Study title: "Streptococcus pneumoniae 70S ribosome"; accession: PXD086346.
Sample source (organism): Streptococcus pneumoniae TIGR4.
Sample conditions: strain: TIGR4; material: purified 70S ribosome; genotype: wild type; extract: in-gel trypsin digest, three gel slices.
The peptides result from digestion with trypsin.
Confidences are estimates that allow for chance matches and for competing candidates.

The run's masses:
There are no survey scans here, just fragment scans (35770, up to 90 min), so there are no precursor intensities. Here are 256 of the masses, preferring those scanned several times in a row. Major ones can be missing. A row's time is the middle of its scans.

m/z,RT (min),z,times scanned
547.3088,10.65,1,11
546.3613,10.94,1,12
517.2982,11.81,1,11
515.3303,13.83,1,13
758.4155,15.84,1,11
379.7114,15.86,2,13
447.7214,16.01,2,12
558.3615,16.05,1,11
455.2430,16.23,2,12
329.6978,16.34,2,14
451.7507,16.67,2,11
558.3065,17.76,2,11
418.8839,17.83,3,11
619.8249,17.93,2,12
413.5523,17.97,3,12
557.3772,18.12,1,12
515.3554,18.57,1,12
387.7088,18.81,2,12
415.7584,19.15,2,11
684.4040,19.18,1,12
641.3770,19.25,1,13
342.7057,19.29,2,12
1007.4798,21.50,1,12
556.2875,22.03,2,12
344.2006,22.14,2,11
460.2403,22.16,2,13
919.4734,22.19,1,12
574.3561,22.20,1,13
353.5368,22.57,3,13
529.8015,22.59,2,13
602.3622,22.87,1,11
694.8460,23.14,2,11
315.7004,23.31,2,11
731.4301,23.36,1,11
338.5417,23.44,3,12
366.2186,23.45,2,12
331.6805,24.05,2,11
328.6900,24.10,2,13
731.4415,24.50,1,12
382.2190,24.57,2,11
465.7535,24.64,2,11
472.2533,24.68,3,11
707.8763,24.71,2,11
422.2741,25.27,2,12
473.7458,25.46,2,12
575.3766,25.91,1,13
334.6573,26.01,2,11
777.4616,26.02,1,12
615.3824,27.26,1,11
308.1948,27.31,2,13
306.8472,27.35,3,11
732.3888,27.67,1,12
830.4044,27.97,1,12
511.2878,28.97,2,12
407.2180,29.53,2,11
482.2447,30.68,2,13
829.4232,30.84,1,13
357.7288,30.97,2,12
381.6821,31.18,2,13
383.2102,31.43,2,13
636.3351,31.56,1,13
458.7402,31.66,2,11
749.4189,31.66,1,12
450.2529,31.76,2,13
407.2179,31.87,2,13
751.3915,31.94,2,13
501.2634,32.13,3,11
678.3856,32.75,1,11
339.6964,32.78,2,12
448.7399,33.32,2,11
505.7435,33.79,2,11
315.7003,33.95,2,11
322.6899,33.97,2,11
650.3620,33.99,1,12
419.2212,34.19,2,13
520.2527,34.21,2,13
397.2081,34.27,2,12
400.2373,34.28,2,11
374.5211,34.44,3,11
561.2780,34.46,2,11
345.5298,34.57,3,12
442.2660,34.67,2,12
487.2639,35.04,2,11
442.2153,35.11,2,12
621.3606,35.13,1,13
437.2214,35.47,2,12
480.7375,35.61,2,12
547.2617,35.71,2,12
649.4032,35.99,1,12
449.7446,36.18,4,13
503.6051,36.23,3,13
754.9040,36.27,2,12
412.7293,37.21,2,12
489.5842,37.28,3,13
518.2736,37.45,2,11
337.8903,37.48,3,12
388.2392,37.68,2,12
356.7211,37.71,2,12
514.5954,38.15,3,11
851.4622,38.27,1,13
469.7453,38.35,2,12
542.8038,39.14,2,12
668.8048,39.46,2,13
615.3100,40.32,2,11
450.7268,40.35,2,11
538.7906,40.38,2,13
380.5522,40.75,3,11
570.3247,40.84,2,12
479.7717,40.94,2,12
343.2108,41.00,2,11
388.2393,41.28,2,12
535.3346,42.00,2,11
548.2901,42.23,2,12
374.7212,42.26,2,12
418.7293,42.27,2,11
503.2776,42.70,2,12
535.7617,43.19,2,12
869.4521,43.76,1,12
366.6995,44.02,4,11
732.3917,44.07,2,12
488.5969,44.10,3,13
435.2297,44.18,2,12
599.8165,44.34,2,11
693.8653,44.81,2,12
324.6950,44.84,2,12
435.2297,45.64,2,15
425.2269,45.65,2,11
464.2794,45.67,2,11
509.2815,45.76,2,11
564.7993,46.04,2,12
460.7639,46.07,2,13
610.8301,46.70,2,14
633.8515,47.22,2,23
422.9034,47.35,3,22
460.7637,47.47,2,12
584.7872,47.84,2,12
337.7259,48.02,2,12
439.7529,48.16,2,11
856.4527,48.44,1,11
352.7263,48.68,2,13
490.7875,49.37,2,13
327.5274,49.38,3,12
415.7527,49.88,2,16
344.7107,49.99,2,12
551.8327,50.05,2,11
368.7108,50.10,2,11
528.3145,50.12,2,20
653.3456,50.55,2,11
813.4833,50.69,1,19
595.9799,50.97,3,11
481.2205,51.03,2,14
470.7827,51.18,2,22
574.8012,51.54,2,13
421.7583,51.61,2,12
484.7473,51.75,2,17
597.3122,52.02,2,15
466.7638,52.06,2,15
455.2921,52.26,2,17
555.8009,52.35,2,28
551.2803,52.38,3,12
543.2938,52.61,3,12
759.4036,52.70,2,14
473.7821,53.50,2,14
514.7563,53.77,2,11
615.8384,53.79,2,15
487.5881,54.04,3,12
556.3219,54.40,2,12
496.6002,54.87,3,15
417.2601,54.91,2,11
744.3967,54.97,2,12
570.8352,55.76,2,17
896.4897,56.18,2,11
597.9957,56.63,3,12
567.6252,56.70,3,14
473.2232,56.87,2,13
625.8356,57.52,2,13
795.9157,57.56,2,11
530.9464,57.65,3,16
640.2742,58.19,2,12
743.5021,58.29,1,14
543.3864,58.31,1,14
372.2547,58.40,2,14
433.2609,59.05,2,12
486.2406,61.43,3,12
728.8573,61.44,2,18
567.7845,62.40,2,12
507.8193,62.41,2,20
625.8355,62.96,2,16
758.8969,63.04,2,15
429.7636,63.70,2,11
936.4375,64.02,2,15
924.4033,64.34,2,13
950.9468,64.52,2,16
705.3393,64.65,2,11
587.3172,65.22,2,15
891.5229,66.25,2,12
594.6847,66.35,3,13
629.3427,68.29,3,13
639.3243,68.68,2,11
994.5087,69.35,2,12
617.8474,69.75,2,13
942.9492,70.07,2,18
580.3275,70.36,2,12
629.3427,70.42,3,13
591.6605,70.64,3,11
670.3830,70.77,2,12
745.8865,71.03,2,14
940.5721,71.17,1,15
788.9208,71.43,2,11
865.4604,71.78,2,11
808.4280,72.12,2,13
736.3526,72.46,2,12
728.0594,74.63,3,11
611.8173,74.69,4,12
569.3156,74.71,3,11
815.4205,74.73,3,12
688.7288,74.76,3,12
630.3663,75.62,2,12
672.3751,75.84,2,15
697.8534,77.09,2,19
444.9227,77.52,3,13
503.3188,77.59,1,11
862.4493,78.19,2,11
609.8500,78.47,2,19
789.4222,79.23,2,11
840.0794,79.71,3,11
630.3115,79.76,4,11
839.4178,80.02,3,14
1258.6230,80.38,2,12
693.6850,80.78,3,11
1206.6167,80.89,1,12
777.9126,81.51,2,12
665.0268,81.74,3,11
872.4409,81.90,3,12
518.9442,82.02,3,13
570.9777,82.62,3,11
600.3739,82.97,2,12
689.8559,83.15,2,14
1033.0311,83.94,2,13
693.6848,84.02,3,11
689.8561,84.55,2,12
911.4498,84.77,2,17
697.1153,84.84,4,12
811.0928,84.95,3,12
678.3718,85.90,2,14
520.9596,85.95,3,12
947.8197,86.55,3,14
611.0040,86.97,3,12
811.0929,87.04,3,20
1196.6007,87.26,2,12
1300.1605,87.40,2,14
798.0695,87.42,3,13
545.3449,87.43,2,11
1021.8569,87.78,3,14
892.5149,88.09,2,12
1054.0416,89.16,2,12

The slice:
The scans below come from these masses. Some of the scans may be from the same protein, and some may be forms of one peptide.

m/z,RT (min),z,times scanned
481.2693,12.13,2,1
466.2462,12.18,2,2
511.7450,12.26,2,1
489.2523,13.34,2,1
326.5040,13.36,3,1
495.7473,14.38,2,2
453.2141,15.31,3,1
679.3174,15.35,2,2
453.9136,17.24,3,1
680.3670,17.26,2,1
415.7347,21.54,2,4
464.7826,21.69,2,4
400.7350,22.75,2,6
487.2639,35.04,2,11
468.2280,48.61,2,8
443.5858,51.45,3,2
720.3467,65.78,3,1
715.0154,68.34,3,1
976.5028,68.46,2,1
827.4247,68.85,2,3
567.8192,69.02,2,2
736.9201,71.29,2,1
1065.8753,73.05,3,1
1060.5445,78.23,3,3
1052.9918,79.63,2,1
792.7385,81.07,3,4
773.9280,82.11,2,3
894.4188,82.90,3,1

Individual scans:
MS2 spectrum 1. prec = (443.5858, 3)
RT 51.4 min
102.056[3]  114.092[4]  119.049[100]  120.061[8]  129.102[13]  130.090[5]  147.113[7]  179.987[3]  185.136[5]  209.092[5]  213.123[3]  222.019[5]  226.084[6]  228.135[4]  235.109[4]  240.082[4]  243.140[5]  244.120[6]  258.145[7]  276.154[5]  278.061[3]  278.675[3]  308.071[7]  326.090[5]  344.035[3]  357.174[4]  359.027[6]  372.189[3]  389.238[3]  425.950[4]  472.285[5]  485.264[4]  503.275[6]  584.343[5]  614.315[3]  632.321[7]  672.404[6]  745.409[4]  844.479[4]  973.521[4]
What each peak is: 147.113 = y1 +K; 276.154 = y2 +E; 389.238 = y3 +L; 503.275 = y4 +N; 632.321 = y5 +E; 745.409 = y6 +I; 844.479 = y7 +V; 973.521 = y8 +E; 228.135 = b2 +IN; 485.264 = b4 +KE; 243.140 = b4^2; 584.343 = b5 +V; 129.102 = y1-H2O; 258.145 = y2-H2O; 614.315 = y5-H2O; 357.174 = internal-IEN; 372.189 = internal-NKE; 102.056 = imm E
Possible peptides:
  INKEVIENLEK - high, 99%
Protein: PTS system sucrose-specific EIIBCA component (SP_1722, A0A0H2UR65)

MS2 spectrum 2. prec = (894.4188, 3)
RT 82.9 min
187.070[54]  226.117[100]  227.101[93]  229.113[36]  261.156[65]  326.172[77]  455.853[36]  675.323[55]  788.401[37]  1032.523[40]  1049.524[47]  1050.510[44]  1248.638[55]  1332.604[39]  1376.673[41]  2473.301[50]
What each peak is: 261.156 = y2 +NK; 675.323 = y5 +NNW; 788.401 = y6 +L; 1049.524 = y8 +NF; 1332.604 = b13; 226.117 = b3-H2O
Possible peptides:
  ATADGEVDLNAFQHYNFLNNWNK - low, 60%
  something unlisted - low, 40%
Protein: Lipoprotein (SP_0149, A0A0H2UN92), if the peptide is right

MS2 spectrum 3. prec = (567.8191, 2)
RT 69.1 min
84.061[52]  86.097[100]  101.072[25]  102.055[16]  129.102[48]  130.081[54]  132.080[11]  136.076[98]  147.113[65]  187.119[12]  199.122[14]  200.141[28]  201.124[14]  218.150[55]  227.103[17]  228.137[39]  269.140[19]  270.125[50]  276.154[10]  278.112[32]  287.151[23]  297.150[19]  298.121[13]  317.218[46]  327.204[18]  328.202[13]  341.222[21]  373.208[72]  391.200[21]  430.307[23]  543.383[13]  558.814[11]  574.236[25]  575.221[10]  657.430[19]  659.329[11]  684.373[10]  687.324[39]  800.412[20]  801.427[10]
What each peak is: 147.113 = y1 +K; 218.150 = y2 +A; 317.218 = y3 +V; 430.307 = y4 +I; 543.383 = y5 +I; 657.430 = y6 +N; 129.102 = y1-H2O; 200.141 = y2-H2O; 201.124 = y2-NH3; 298.121 = b2-NH3; 574.236 = b4-H2O; 575.221 = b4-NH3; 687.324 = b5-H2O; 800.412 = b6-H2O; 101.072 = a1; 287.151 = a2; 558.814 = prec-H2O^2; 278.112 = internal-YN; 391.200 = internal-YNI; 86.097 = imm L/I; 136.076 = imm Y
Possible peptides:
  QWYNIIVAK - high, 99%
Protein: Lipoprotein (SP_0149, A0A0H2UN92)

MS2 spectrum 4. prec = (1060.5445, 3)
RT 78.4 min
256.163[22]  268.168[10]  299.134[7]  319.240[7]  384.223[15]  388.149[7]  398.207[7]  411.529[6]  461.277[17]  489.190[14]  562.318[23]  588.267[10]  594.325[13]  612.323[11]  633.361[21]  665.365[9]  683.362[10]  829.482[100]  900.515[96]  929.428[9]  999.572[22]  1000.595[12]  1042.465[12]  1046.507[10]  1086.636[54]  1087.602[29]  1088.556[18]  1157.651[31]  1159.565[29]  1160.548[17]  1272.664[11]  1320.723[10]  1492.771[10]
What each peak is: 461.277 = y5; 562.318 = y6 +T; 633.361 = y7 +A; 829.482 = y9 +PV; 900.515 = y10 +A; 999.572 = y11 +V; 1086.636 = y12 +S; 1157.651 = y13 +A; 1320.723 = y14 +Y; 1492.771 = y16 +GD; 256.163 = b3 +IAA; 384.223 = b5 +AG; 1159.565 = b12; 1272.664 = b13 +I; 594.325 = b7-H2O; 268.168 = internal-VAP; 388.149 = internal-NTGD
Possible peptides:
  IAAAGLDDTTMVIVTNTGDYASVAPVATGSVAK - fairly high, 90%
Protein: PTS system sucrose-specific EIIBCA component (SP_1722, A0A0H2UR65)

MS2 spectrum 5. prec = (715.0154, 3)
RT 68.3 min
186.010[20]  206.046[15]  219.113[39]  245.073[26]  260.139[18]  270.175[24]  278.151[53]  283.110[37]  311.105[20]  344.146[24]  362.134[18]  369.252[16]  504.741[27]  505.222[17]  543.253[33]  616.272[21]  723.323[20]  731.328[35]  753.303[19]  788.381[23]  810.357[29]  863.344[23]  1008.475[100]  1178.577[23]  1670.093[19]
What each peak is: 278.151 = y2 +MK; 723.323 = y6; 810.357 = y7 +S; 1008.475 = y9 +PT; 504.741 = y9^2; 1178.577 = y11 +GL; 311.105 = b2 +M[Oxidation]Y; 753.303 = b6; 260.139 = y2-H2O; 362.134 = b3-CH4SO; 788.381 = b7-CH4SO; 283.110 = a2; 344.146 = internal-DEV
Possible peptides:
  M[Oxidation]YDEVVVLGLPTSSKDDMK - fairly high, 90%
Protein: PTS system sucrose-specific EIIBCA component (SP_1722, A0A0H2UR65)

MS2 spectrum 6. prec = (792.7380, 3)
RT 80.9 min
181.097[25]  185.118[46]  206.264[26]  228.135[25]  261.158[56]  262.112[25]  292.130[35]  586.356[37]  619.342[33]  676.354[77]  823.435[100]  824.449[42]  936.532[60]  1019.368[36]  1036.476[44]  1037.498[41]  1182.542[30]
What each peak is: 261.158 = y2 +NK; 619.342 = y6; 676.354 = y7 +G; 823.435 = y8 +F; 936.532 = y9 +I; 228.135 = b2 +VQ; 1036.476 = b10; 1182.542 = b11-NH3; 292.130 = internal-QY
Possible peptides:
  VQGAFFNSGQYQIIFGTGTVNK - fairly high, 90%
Protein: PTS system sucrose-specific EIIBCA component (SP_1722, A0A0H2UR65)

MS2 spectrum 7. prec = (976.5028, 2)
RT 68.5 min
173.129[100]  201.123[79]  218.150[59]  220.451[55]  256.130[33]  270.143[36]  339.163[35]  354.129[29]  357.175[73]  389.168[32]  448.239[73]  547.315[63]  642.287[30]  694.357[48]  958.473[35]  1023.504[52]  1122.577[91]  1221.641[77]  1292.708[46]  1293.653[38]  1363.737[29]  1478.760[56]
What each peak is: 218.150 = y2 +AK; 448.239 = y4 +TE; 547.315 = y5 +V; 1023.504 = y9; 1122.577 = y10 +V; 1221.641 = y11 +V; 1292.708 = y12 +A; 1363.737 = y13 +A; 1478.760 = y14 +D; 201.123 = b2 +SL; 270.143 = b3-H2O; 357.175 = b4-H2O; 173.129 = a2; 389.168 = internal-SSVD
Possible peptides:
  SLSSVDAAVVNNTFVTEAK - high, 99%
Protein: Lipoprotein (SP_0149, A0A0H2UN92)

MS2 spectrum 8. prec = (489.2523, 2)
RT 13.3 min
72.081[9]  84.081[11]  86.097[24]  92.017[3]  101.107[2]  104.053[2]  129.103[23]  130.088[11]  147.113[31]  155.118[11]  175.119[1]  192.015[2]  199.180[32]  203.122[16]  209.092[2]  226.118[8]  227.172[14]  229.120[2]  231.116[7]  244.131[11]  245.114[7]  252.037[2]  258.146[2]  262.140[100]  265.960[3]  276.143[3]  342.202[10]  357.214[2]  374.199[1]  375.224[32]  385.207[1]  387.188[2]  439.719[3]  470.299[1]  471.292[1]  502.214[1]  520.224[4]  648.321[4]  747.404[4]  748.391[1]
What each peak is: 147.113 = y1 +K; 520.224 = y4 +DEE; 648.321 = y5 +K; 374.199 = y6^2 +V; 439.719 = y7^2 +M; 231.116 = b2 +VM; 129.103 = y1-H2O; 130.088 = y1-NH3; 258.146 = y2-H2O; 387.188 = y3-H2O; 502.214 = y4-H2O; 203.122 = a2; 72.081 = imm V; 84.081 = imm K-NH3; 101.107 = imm K; 104.053 = imm M
Possible peptides:
  VMVKDEEK - high, 99%
Protein: PTS system sucrose-specific EIIBCA component (SP_1722, A0A0H2UR65)

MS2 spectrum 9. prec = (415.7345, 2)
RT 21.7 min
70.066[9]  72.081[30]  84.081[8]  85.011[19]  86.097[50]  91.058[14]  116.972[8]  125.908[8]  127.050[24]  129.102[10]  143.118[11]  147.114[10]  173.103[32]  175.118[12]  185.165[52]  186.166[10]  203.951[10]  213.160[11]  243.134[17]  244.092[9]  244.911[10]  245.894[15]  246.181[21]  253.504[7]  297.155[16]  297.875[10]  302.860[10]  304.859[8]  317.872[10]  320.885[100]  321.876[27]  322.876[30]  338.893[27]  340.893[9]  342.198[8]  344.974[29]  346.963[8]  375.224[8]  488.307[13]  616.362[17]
What each peak is: 147.114 = y1 +K; 246.181 = y2 +V; 375.224 = y3 +E; 488.307 = y4 +I; 244.092 = b3 +GDA; 129.102 = y1-H2O; 72.081 = imm V; 84.081 = imm K-NH3; 86.097 = imm L/I
Possible peptides:
  GDAVIEVK - high, 98%
Protein: PTS system sucrose-specific EIIBCA component (SP_1722, A0A0H2UR65)

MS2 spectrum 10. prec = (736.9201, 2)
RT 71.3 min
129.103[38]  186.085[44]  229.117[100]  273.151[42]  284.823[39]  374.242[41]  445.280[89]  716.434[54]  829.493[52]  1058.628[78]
What each peak is: 374.242 = y3 +NIK; 445.280 = y4 +A; 716.434 = y7 +ATV; 1058.628 = y11; 229.117 = b2 +LD; 129.103 = y1-H2O
Possible peptides:
  LDVSGTALATVANIK - fairly high, 90%
Protein: Lipoprotein (SP_0149, A0A0H2UN92)

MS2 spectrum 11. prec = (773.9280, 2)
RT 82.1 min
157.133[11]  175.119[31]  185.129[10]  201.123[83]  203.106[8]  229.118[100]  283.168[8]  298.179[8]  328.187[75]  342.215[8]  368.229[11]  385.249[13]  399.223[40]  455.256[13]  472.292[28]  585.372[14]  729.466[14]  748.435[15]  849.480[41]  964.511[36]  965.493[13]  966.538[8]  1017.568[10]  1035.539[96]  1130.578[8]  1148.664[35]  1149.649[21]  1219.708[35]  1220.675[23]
What each peak is: 175.119 = y1 +R; 472.292 = y4 +SPI; 585.372 = y5 +I; 748.435 = y6 +Y; 849.480 = y7 +T; 964.511 = y8 +D; 1035.539 = y9 +A; 229.118 = b2 +DL; 328.187 = b3 +V; 399.223 = b4 +A; 368.229 = y3-NH3; 455.256 = y4-NH3; 201.123 = a2; 157.133 = internal-AI-CO; 185.129 = internal-AI
Possible peptides:
  DLVAIADTYISPIR - high, 99%
Protein: Lipoprotein (SP_0149, A0A0H2UN92)

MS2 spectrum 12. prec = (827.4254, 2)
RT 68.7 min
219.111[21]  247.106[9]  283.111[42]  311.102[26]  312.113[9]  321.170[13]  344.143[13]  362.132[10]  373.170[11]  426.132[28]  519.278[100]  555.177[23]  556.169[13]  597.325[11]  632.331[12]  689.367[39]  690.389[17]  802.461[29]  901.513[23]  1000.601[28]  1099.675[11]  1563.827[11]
What each peak is: 519.278 = y5; 802.461 = y8 +LGL; 1000.601 = y10 +VV; 1099.675 = y11 +V; 311.102 = b2 +M[Oxidation]Y; 426.132 = b3 +D; 555.177 = b4 +E; 247.106 = b2-CH4SO; 362.132 = b3-CH4SO; 283.111 = a2; 344.143 = internal-DEV; 373.170 = internal-PTSS
Possible peptides:
  M[Oxidation]YDEVVVLGLPTSSK - fairly high, 90%
Protein: PTS system sucrose-specific EIIBCA component (SP_1722, A0A0H2UR65)

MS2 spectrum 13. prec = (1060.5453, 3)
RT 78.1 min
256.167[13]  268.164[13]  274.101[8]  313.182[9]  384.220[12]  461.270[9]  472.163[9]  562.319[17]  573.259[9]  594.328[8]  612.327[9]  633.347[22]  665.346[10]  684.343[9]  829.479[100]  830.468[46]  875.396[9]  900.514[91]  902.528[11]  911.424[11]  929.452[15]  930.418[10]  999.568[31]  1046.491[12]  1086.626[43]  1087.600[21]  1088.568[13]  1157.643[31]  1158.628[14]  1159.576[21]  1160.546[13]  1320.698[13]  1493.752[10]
The same precursor as scan 4 and at about the same time. Shared peaks include scan 4's y6, y7, y9, y10, y11, y12, y13 and y14.
What each peak is: 461.270 = y5; 562.319 = y6 +T; 633.347 = y7 +A; 829.479 = y9 +PV; 900.514 = y10 +A; 999.568 = y11 +V; 1086.626 = y12 +S; 1157.643 = y13 +A; 1320.698 = y14 +Y; 256.167 = b3 +IAA; 384.220 = b5 +AG; 612.327 = b7 +LD; 929.452 = b10 +DTT; 1159.576 = b12 +MV; 594.328 = b7-H2O; 268.164 = internal-VAP; 274.101 = internal-TGD
Possible peptides:
  IAAAGLDDTTMVIVTNTGDYASVAPVATGSVAK - fairly high, 90%
Protein: PTS system sucrose-specific EIIBCA component (SP_1722, A0A0H2UR65)

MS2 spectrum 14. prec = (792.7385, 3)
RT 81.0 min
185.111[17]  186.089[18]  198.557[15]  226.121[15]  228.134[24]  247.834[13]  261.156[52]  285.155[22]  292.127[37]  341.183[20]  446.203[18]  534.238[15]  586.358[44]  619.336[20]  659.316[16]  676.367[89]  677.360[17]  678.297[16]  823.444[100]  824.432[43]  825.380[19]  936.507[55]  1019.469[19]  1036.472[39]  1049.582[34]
The same precursor as scan 6 and at about the same time. The peaks in common include scan 6's b2, b10, y2, y6, y7 and y8.
What each peak is: 261.156 = y2 +NK; 619.336 = y6; 676.367 = y7 +G; 823.444 = y8 +F; 936.507 = y9 +I; 1049.582 = y10 +I; 228.134 = b2 +VQ; 285.155 = b3 +G; 1036.472 = b10; 1019.469 = b10-NH3; 292.127 = internal-QY
Possible peptides:
  VQGAFFNSGQYQIIFGTGTVNK - fairly high, 90%
Protein: PTS system sucrose-specific EIIBCA component (SP_1722, A0A0H2UR65)

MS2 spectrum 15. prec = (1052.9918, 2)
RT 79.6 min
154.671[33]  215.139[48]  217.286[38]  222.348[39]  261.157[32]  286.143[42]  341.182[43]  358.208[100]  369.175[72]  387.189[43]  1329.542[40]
What each peak is: 261.157 = y2 +NK; 358.208 = y3 +P; 286.143 = b3 +DGI; 387.189 = b4 +T; 341.182 = y3-NH3; 369.175 = b4-H2O; 215.139 = internal-IT
Possible peptides:
  DGITLEFTEFTDYSQPNK - low, 60%
  something unlisted - low, 40%
Protein: Lipoprotein (SP_0149, A0A0H2UN92), if the peptide is right

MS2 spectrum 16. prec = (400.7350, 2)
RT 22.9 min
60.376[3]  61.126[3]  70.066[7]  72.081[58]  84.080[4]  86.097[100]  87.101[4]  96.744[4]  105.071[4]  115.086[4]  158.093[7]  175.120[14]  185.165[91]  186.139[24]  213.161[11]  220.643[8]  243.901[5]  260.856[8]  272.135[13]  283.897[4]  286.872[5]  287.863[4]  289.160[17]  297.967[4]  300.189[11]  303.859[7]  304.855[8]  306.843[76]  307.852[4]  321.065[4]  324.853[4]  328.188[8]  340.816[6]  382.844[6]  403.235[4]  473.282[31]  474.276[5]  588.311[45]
What each peak is: 175.120 = y1 +R; 289.160 = y3 +GG; 473.282 = y5 +AL; 588.311 = y6 +D; 213.161 = b2 +VI; 328.188 = b3 +D; 158.093 = y1-NH3; 272.135 = y3-NH3; 185.165 = a2; 300.189 = a3; 72.081 = imm V; 86.097 = imm L/I; 87.101 = imm L/I iso1
Possible peptides:
  VIDALGGR - fairly high, 90%
Protein: PTS system sucrose-specific EIIBCA component (SP_1722, A0A0H2UR65)

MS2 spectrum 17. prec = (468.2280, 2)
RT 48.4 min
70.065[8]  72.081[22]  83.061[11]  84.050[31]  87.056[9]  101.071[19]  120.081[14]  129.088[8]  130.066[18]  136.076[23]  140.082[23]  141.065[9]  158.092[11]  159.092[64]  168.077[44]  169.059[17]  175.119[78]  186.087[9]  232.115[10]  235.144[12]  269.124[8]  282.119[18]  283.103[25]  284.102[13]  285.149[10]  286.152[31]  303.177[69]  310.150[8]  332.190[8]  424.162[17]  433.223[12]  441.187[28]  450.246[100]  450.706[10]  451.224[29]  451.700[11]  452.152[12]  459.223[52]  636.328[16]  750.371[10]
What each peak is: 175.119 = y1 +R; 303.177 = y2 +Q; 450.246 = y3 +F; 636.328 = y4 +W; 750.371 = y5 +N; 186.087 = b2 +QG; 286.152 = y2-NH3; 433.223 = y3-NH3; 310.150 = y4-NH3^2; 168.077 = b2-H2O; 169.059 = b2-NH3; 282.119 = b3-H2O; 283.103 = b3-NH3; 101.071 = a1; 158.092 = a2; 459.223 = prec-H2O^2; 87.056 = imm N; 120.081 = imm F; 159.092 = imm W
Possible peptides:
  QGNWFQR - high, 99%
Protein: PTS system sucrose-specific EIIBCA component (SP_1722, A0A0H2UR65)

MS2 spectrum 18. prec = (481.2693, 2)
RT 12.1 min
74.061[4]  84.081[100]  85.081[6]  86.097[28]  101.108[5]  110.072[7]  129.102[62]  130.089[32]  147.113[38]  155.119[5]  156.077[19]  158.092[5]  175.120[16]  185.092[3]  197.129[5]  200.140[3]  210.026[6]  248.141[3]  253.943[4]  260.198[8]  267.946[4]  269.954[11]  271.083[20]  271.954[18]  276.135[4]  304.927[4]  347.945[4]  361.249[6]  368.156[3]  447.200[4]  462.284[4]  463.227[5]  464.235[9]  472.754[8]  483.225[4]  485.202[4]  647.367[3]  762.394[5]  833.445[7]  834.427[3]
What each peak is: 147.113 = y1 +K; 260.198 = y2 +I; 361.249 = y3 +T; 462.284 = y4 +T; 647.367 = y6 +NA; 762.394 = y7 +D; 833.445 = y8 +A; 200.140 = b2 +KA; 129.102 = y1-H2O; 130.089 = y1-NH3; 483.225 = b5-NH3; 101.108 = a1; 472.754 = prec-NH3^2; 74.061 = imm T; 84.081 = imm K-NH3; 86.097 = imm L/I
Possible peptides:
  KADNATTIK - high, 99%
Protein: Lipoprotein (SP_0149, A0A0H2UN92)

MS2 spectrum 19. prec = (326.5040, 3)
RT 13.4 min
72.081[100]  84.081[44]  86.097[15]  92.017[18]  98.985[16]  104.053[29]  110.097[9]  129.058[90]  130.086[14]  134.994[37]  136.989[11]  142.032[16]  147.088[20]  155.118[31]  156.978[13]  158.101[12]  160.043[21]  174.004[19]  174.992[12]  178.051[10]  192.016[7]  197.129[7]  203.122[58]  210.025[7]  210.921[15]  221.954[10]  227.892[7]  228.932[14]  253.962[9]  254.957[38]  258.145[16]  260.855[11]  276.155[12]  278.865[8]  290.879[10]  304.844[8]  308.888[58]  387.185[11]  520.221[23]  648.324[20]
What each peak is: 276.155 = y2 +EK; 520.221 = y4 +DE; 648.324 = y5 +K; 130.086 = y1-NH3; 258.145 = y2-H2O; 387.185 = y3-H2O; 203.122 = a2; 72.081 = imm V; 84.081 = imm K-NH3; 104.053 = imm M
Possible peptides:
  VMVKDEEK - fairly high, 90%
Protein: PTS system sucrose-specific EIIBCA component (SP_1722, A0A0H2UR65)

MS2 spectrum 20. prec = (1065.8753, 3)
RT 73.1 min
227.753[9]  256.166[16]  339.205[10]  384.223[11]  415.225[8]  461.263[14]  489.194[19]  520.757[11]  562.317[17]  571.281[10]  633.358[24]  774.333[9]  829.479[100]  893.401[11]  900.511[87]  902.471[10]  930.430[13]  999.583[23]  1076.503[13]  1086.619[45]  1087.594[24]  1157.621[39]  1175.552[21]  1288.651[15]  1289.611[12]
Against scan 13, the neutral mass is about 15.99 Da heavier. The peaks in common include that scan's b5, y5, y6, y7, y9, y10, y11 and y12. Moved by the same mass: scan 13's b12 to 1175.552.
What each peak is: 461.263 = y5; 562.317 = y6 +T; 633.358 = y7 +A; 829.479 = y9 +PV; 900.511 = y10 +A; 999.583 = y11 +V; 1086.619 = y12 +S; 256.166 = b3 +IAA; 384.223 = b5 +AG; 1076.503 = b11; 1175.552 = b12 +V; 1288.651 = b13 +I; 339.205 = internal-APVA
Possible peptides:
  IAAAGLDDTTM[Oxidation]VIVTNTGDYASVAPVATGSVAK - fairly high, 90%
Protein: PTS system sucrose-specific EIIBCA component (SP_1722, A0A0H2UR65)

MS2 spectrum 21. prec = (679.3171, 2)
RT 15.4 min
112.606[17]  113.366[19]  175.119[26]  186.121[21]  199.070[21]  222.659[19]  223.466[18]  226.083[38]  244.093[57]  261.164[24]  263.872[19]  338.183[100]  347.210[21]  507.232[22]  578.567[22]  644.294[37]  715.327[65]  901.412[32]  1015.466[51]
What each peak is: 175.119 = y1 +R; 347.210 = y3 +AT; 507.232 = y4 +C[Carbamidomethyl]; 644.294 = y5 +H; 715.327 = y6 +A; 1015.466 = y9 +NSV; 244.093 = b2 +EN; 226.083 = b2-H2O
Possible peptides:
  ENVNSVAHC[Carbamidomethyl]ATR - high, 99%
Protein: PTS system sucrose-specific EIIBCA component (SP_1722, A0A0H2UR65)

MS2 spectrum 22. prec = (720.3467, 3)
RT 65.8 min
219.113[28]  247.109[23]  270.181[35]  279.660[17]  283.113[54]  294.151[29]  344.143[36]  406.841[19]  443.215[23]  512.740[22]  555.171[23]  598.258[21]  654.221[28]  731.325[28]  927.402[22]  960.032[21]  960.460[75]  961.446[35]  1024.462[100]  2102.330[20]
Compared with scan 5, this peptide measures about 15.99 Da heavier. Shifted by that mass, divided by the ion's charge: that scan's y2 to 294.151, y9 to 1024.462, y9^2 to 512.740.
What each peak is: 294.151 = y2 +M[Oxidation]K; 927.402 = y8; 1024.462 = y9 +P; 512.740 = y9^2; 555.171 = b4; 960.460 = y9-CH4SO; 247.109 = b2-CH4SO; 283.113 = a2; 270.181 = internal-VLG; 344.143 = internal-DEV; 443.215 = internal-DEVV
Possible peptides:
  M[Oxidation]YDEVVVLGLPTSSKDDM[Oxidation]K - low, 60%
  something unlisted - low, 40%
Protein: PTS system sucrose-specific EIIBCA component (SP_1722, A0A0H2UR65), if the peptide is right

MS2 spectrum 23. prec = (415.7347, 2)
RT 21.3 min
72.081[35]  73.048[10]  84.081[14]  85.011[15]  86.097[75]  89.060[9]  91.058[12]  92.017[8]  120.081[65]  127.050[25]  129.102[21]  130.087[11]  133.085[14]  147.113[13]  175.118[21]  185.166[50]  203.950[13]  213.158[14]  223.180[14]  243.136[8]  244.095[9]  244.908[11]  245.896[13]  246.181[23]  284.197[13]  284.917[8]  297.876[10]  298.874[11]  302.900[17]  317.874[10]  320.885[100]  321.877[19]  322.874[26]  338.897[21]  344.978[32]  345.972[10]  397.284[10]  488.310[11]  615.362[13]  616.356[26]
Same precursor as scan 9 and at about the same time. Shared peaks include that scan's b3, y1, y2 and y4.
What each peak is: 147.113 = y1 +K; 246.181 = y2 +V; 488.310 = y4 +IE; 244.095 = b3 +GDA; 129.102 = y1-H2O; 130.087 = y1-NH3; 284.197 = internal-AVI; 72.081 = imm V; 84.081 = imm K-NH3; 86.097 = imm L/I
Possible peptides:
  GDAVIEVK - fairly high, 95%
Protein: PTS system sucrose-specific EIIBCA component (SP_1722, A0A0H2UR65)

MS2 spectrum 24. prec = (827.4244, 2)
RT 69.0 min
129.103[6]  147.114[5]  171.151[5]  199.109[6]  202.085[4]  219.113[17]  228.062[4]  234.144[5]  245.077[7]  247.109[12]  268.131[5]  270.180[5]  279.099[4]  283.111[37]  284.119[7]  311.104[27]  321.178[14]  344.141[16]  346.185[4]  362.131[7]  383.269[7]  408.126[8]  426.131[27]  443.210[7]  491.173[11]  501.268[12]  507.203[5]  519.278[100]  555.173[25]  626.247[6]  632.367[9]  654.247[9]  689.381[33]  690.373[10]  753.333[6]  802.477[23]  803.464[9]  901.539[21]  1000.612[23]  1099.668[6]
Same precursor as scan 12 and at about the same time. Shared peaks include scan 12's b2, b3, b4, y5, y8, y10 and y11.
What each peak is: 147.114 = y1 +K; 234.144 = y2 +S; 321.178 = y3 +S; 519.278 = y5 +PT; 632.367 = y6 +L; 689.381 = y7 +G; 802.477 = y8 +L; 901.539 = y9 +V; 1000.612 = y10 +V; 1099.668 = y11 +V; 311.104 = b2 +M[Oxidation]Y; 426.131 = b3 +D; 555.173 = b4 +E; 654.247 = b5 +V; 129.103 = y1-H2O; 501.268 = y5-H2O; 247.109 = b2-CH4SO; 408.126 = b3-H2O; 283.111 = a2; 626.247 = a5; 199.109 = internal-PT; 245.077 = internal-DE; 270.180 = internal-VLG; 279.099 = internal-YD; 383.269 = internal-VLGL
Possible peptides:
  M[Oxidation]YDEVVVLGLPTSSK - high, 99%
Protein: PTS system sucrose-specific EIIBCA component (SP_1722, A0A0H2UR65)

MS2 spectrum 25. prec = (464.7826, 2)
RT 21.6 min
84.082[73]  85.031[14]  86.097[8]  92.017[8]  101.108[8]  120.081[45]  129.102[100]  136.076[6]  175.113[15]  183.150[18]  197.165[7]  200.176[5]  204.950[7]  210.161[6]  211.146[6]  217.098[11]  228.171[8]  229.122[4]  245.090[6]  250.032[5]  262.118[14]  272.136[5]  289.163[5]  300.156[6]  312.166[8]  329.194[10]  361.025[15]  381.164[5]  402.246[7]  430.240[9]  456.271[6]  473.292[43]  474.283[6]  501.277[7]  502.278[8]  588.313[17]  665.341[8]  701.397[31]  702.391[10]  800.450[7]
What each peak is: 289.163 = y3 +GGR; 402.246 = y4 +L; 588.313 = y6 +DA; 701.397 = y7 +I; 228.171 = b2 +KV; 272.136 = y3-NH3; 210.161 = b2-H2O; 211.146 = b2-NH3; 101.108 = a1; 200.176 = a2; 456.271 = prec-NH3^2; 300.156 = internal-IDA; 84.082 = imm K-NH3; 86.097 = imm L/I
Possible peptides:
  KVIDALGGR - high, 99%
Protein: PTS system sucrose-specific EIIBCA component (SP_1722, A0A0H2UR65)

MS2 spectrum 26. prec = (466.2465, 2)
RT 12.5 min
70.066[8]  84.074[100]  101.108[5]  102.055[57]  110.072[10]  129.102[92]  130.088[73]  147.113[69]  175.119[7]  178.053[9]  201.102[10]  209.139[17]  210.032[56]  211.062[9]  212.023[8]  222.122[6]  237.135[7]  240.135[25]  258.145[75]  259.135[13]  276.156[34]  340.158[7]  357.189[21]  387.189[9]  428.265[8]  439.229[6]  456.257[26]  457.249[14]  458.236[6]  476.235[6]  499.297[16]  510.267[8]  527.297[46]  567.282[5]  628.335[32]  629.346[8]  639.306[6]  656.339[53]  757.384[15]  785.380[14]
What each peak is: 147.113 = y1 +K; 276.156 = y2 +E; 476.235 = y4 +AE; 357.189 = b3 +RAE; 456.257 = b4 +V; 527.297 = b5 +A; 656.339 = b6 +E; 785.380 = b7 +E; 129.102 = y1-H2O; 130.088 = y1-NH3; 258.145 = y2-H2O; 387.189 = y3-H2O; 340.158 = b3-NH3; 439.229 = b4-NH3; 510.267 = b5-NH3; 639.306 = b6-NH3; 428.265 = a4; 499.297 = a5; 757.384 = a7; 101.108 = imm K; 102.055 = imm E
Possible peptides:
  RAEVAEEK - high, 99%
Protein: PTS system sucrose-specific EIIBCA component (SP_1722, A0A0H2UR65)

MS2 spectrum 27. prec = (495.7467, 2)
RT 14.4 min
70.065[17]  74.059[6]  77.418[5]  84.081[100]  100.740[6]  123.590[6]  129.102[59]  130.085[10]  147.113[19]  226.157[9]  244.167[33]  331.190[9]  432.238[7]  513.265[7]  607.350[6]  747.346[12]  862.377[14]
What each peak is: 147.113 = y1 +K; 244.167 = y2 +P; 432.238 = y4 +TS; 129.102 = y1-H2O; 130.085 = y1-NH3; 226.157 = y2-H2O; 70.065 = imm P; 74.059 = imm T; 84.081 = imm K-NH3
Possible peptides:
  KDWETSPK - fairly high, 90%
Protein: Lipoprotein (SP_0149, A0A0H2UN92)

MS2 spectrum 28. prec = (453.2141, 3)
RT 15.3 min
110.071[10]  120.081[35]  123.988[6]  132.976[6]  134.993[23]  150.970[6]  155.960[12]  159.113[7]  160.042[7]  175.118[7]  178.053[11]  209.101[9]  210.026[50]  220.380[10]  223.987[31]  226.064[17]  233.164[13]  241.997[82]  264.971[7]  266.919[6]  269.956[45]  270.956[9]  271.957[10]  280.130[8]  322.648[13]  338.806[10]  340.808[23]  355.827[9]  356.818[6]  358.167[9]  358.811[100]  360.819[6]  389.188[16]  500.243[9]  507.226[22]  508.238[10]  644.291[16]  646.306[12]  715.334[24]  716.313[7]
Same neutral mass as scan 21, in a different charge state and at about the same time. Shared peaks include scan 21's y1, y4, y5 and y6.
What each peak is: 175.118 = y1 +R; 507.226 = y4 +C[Carbamidomethyl]AT; 644.291 = y5 +H; 322.648 = y5^2; 715.334 = y6 +A; 358.167 = y6^2; 508.238 = y9^2 +NSV; 110.071 = imm H
Possible peptides:
  ENVNSVAHC[Carbamidomethyl]ATR - fairly high, 90%
Protein: PTS system sucrose-specific EIIBCA component (SP_1722, A0A0H2UR65)

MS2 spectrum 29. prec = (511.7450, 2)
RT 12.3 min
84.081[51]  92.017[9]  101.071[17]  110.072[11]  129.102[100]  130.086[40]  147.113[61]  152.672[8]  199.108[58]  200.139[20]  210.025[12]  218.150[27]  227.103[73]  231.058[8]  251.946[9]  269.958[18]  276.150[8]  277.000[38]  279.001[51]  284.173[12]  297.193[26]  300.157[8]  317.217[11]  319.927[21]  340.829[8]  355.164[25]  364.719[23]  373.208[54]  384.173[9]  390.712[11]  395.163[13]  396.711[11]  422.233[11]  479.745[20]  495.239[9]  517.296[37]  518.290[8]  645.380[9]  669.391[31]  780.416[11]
What each peak is: 147.113 = y1 +K; 218.150 = y2 +A; 317.217 = y3 +V; 517.296 = y5 +AE; 396.711 = y7^2 +M[Oxidation]K; 231.058 = b2 +DD; 129.102 = y1-H2O; 130.086 = y1-NH3; 200.139 = y2-H2O; 364.719 = y7-CH4SO^2; 479.745 = prec-CH4SO^2; 84.081 = imm K-NH3
Possible peptides:
  DDM[Oxidation]KAEVAK - high, 99%
Protein: PTS system sucrose-specific EIIBCA component (SP_1722, A0A0H2UR65)

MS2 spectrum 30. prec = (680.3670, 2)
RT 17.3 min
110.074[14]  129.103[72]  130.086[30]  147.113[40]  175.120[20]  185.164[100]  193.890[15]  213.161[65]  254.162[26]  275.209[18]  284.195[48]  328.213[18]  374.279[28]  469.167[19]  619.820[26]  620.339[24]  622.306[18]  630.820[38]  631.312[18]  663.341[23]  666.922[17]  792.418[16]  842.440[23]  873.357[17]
What each peak is: 147.113 = y1 +K; 275.209 = y2 +K; 374.279 = y3 +V; 842.440 = y7; 213.161 = b2 +VI; 284.195 = b3 +A; 129.103 = y1-H2O; 130.086 = y1-NH3; 185.164 = a2; 469.167 = internal-HTDD; 110.074 = imm H
Possible peptides:
  VIAAYHTDDVKK - high, 99%
Protein: Lipoprotein (SP_0149, A0A0H2UN92)

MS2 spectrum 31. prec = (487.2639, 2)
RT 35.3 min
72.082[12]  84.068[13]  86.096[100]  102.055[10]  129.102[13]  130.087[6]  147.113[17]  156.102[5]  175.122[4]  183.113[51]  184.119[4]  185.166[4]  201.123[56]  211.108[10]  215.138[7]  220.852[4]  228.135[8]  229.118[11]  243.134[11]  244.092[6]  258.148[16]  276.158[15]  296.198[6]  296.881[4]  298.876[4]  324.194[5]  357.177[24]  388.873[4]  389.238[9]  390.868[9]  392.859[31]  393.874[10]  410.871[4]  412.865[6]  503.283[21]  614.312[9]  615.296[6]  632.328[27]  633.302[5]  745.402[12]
Compared with scan 1, this peptide measures about 355.22 Da lighter. Recurring here: that scan's y1, y2, y3, y4, y5 and y6. Shifted by that mass: scan 1's b5 to 229.118 (b2 here).
What each peak is: 147.113 = y1 +K; 276.158 = y2 +E; 389.238 = y3 +L; 503.283 = y4 +N; 632.328 = y5 +E; 745.402 = y6 +I; 229.118 = b2 +EV; 129.102 = y1-H2O; 130.087 = y1-NH3; 258.148 = y2-H2O; 614.312 = y5-H2O; 615.296 = y5-NH3; 211.108 = b2-H2O; 324.194 = b3-H2O; 102.055 = a1; 201.123 = a2; 215.138 = internal-IE-CO; 228.135 = internal-NL; 243.134 = internal-IE; 244.092 = internal-EN; 357.177 = internal-IEN; 72.082 = imm V; 86.096 = imm L/I
Possible peptides:
  EVIENLEK - high, 99%
Protein: PTS system sucrose-specific EIIBCA component (SP_1722, A0A0H2UR65)

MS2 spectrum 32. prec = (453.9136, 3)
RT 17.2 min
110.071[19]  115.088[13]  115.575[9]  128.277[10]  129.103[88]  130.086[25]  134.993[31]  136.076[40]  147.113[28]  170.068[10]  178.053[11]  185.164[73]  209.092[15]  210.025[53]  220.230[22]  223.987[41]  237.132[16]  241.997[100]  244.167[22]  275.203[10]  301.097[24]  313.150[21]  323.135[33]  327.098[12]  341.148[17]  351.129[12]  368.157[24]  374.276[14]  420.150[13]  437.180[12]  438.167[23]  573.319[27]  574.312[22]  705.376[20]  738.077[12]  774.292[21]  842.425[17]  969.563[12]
The same neutral mass as scan 30, in a different charge state and at about the same time. Shared peaks include that scan's y1, y2, y3 and y7.
What each peak is: 147.113 = y1 +K; 275.203 = y2 +K; 374.276 = y3 +V; 705.376 = y6 +TDD; 842.425 = y7 +H; 129.103 = y1-H2O; 130.086 = y1-NH3; 185.164 = a2; 110.071 = imm H; 136.076 = imm Y
Possible peptides:
  VIAAYHTDDVKK - fairly high, 90%
Protein: Lipoprotein (SP_0149, A0A0H2UN92)

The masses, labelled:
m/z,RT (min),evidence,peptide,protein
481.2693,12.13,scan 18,KADNATTIK,Lipoprotein (A0A0H2UN92)
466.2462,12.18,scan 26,RAEVAEEK,PTS system sucrose-specific EIIBCA component (A0A0H2UR65)
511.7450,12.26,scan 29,DDM[Oxidation]KAEVAK,PTS system sucrose-specific EIIBCA component (A0A0H2UR65)
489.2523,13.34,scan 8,VMVKDEEK,PTS system sucrose-specific EIIBCA component (A0A0H2UR65)
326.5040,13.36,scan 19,VMVKDEEK,PTS system sucrose-specific EIIBCA component (A0A0H2UR65)
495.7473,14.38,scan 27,KDWETSPK,Lipoprotein (A0A0H2UN92)
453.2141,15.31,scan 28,ENVNSVAHC[Carbamidomethyl]ATR,PTS system sucrose-specific EIIBCA component (A0A0H2UR65)
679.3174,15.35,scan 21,ENVNSVAHC[Carbamidomethyl]ATR,PTS system sucrose-specific EIIBCA component (A0A0H2UR65)
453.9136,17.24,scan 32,VIAAYHTDDVKK,Lipoprotein (A0A0H2UN92)
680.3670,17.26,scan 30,VIAAYHTDDVKK,Lipoprotein (A0A0H2UN92)
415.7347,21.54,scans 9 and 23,GDAVIEVK,PTS system sucrose-specific EIIBCA component (A0A0H2UR65)
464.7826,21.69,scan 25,KVIDALGGR,PTS system sucrose-specific EIIBCA component (A0A0H2UR65)
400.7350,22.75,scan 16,VIDALGGR,PTS system sucrose-specific EIIBCA component (A0A0H2UR65)
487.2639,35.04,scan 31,EVIENLEK,PTS system sucrose-specific EIIBCA component (A0A0H2UR65)
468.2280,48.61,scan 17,QGNWFQR,PTS system sucrose-specific EIIBCA component (A0A0H2UR65)
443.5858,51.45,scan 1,INKEVIENLEK,PTS system sucrose-specific EIIBCA component (A0A0H2UR65)
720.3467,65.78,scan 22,M[Oxidation]YDEVVVLGLPTSSKDDM[Oxidation]K (uncertain),"PTS system sucrose-specific EIIBCA component (A0A0H2UR65), if the peptide is right"
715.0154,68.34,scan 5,M[Oxidation]YDEVVVLGLPTSSKDDMK,PTS system sucrose-specific EIIBCA component (A0A0H2UR65)
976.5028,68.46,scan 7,SLSSVDAAVVNNTFVTEAK,Lipoprotein (A0A0H2UN92)
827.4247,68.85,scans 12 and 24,M[Oxidation]YDEVVVLGLPTSSK,PTS system sucrose-specific EIIBCA component (A0A0H2UR65)
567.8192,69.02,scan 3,QWYNIIVAK,Lipoprotein (A0A0H2UN92)
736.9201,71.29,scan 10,LDVSGTALATVANIK,Lipoprotein (A0A0H2UN92)
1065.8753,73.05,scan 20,IAAAGLDDTTM[Oxidation]VIVTNTGDYASVAPVATGSVAK,PTS system sucrose-specific EIIBCA component (A0A0H2UR65)
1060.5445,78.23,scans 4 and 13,IAAAGLDDTTMVIVTNTGDYASVAPVATGSVAK,PTS system sucrose-specific EIIBCA component (A0A0H2UR65)
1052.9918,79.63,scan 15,DGITLEFTEFTDYSQPNK (uncertain),"Lipoprotein (A0A0H2UN92), if the peptide is right"
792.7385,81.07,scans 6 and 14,VQGAFFNSGQYQIIFGTGTVNK,PTS system sucrose-specific EIIBCA component (A0A0H2UR65)
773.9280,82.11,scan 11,DLVAIADTYISPIR,Lipoprotein (A0A0H2UN92)
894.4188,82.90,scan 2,ATADGEVDLNAFQHYNFLNNWNK (uncertain),"Lipoprotein (A0A0H2UN92), if the peptide is right"

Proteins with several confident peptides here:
- Scans 1, 4, 5, 6, 8, 9, 12, 13, 14, 16, 17, 19, 20, 21, 23, 24, 25, 26, 28, 29 and 31: 14 peptides of PTS system sucrose-specific EIIBCA component (SP_1722, A0A0H2UR65). These scans cover residues 9-29, 32-103, 461-468 and 586-626 of its 627 residues. Scan 22 may belong here too.
- Scans 3, 7, 10, 11, 18, 27, 30 and 32: 7 peptides of Lipoprotein (SP_0149, A0A0H2UN92). These scans cover residues 29-37, 106-119, 167-181, 200-218, 236-252 and 259-270 of its 284 residues. Scans 2 and 15 may belong here too.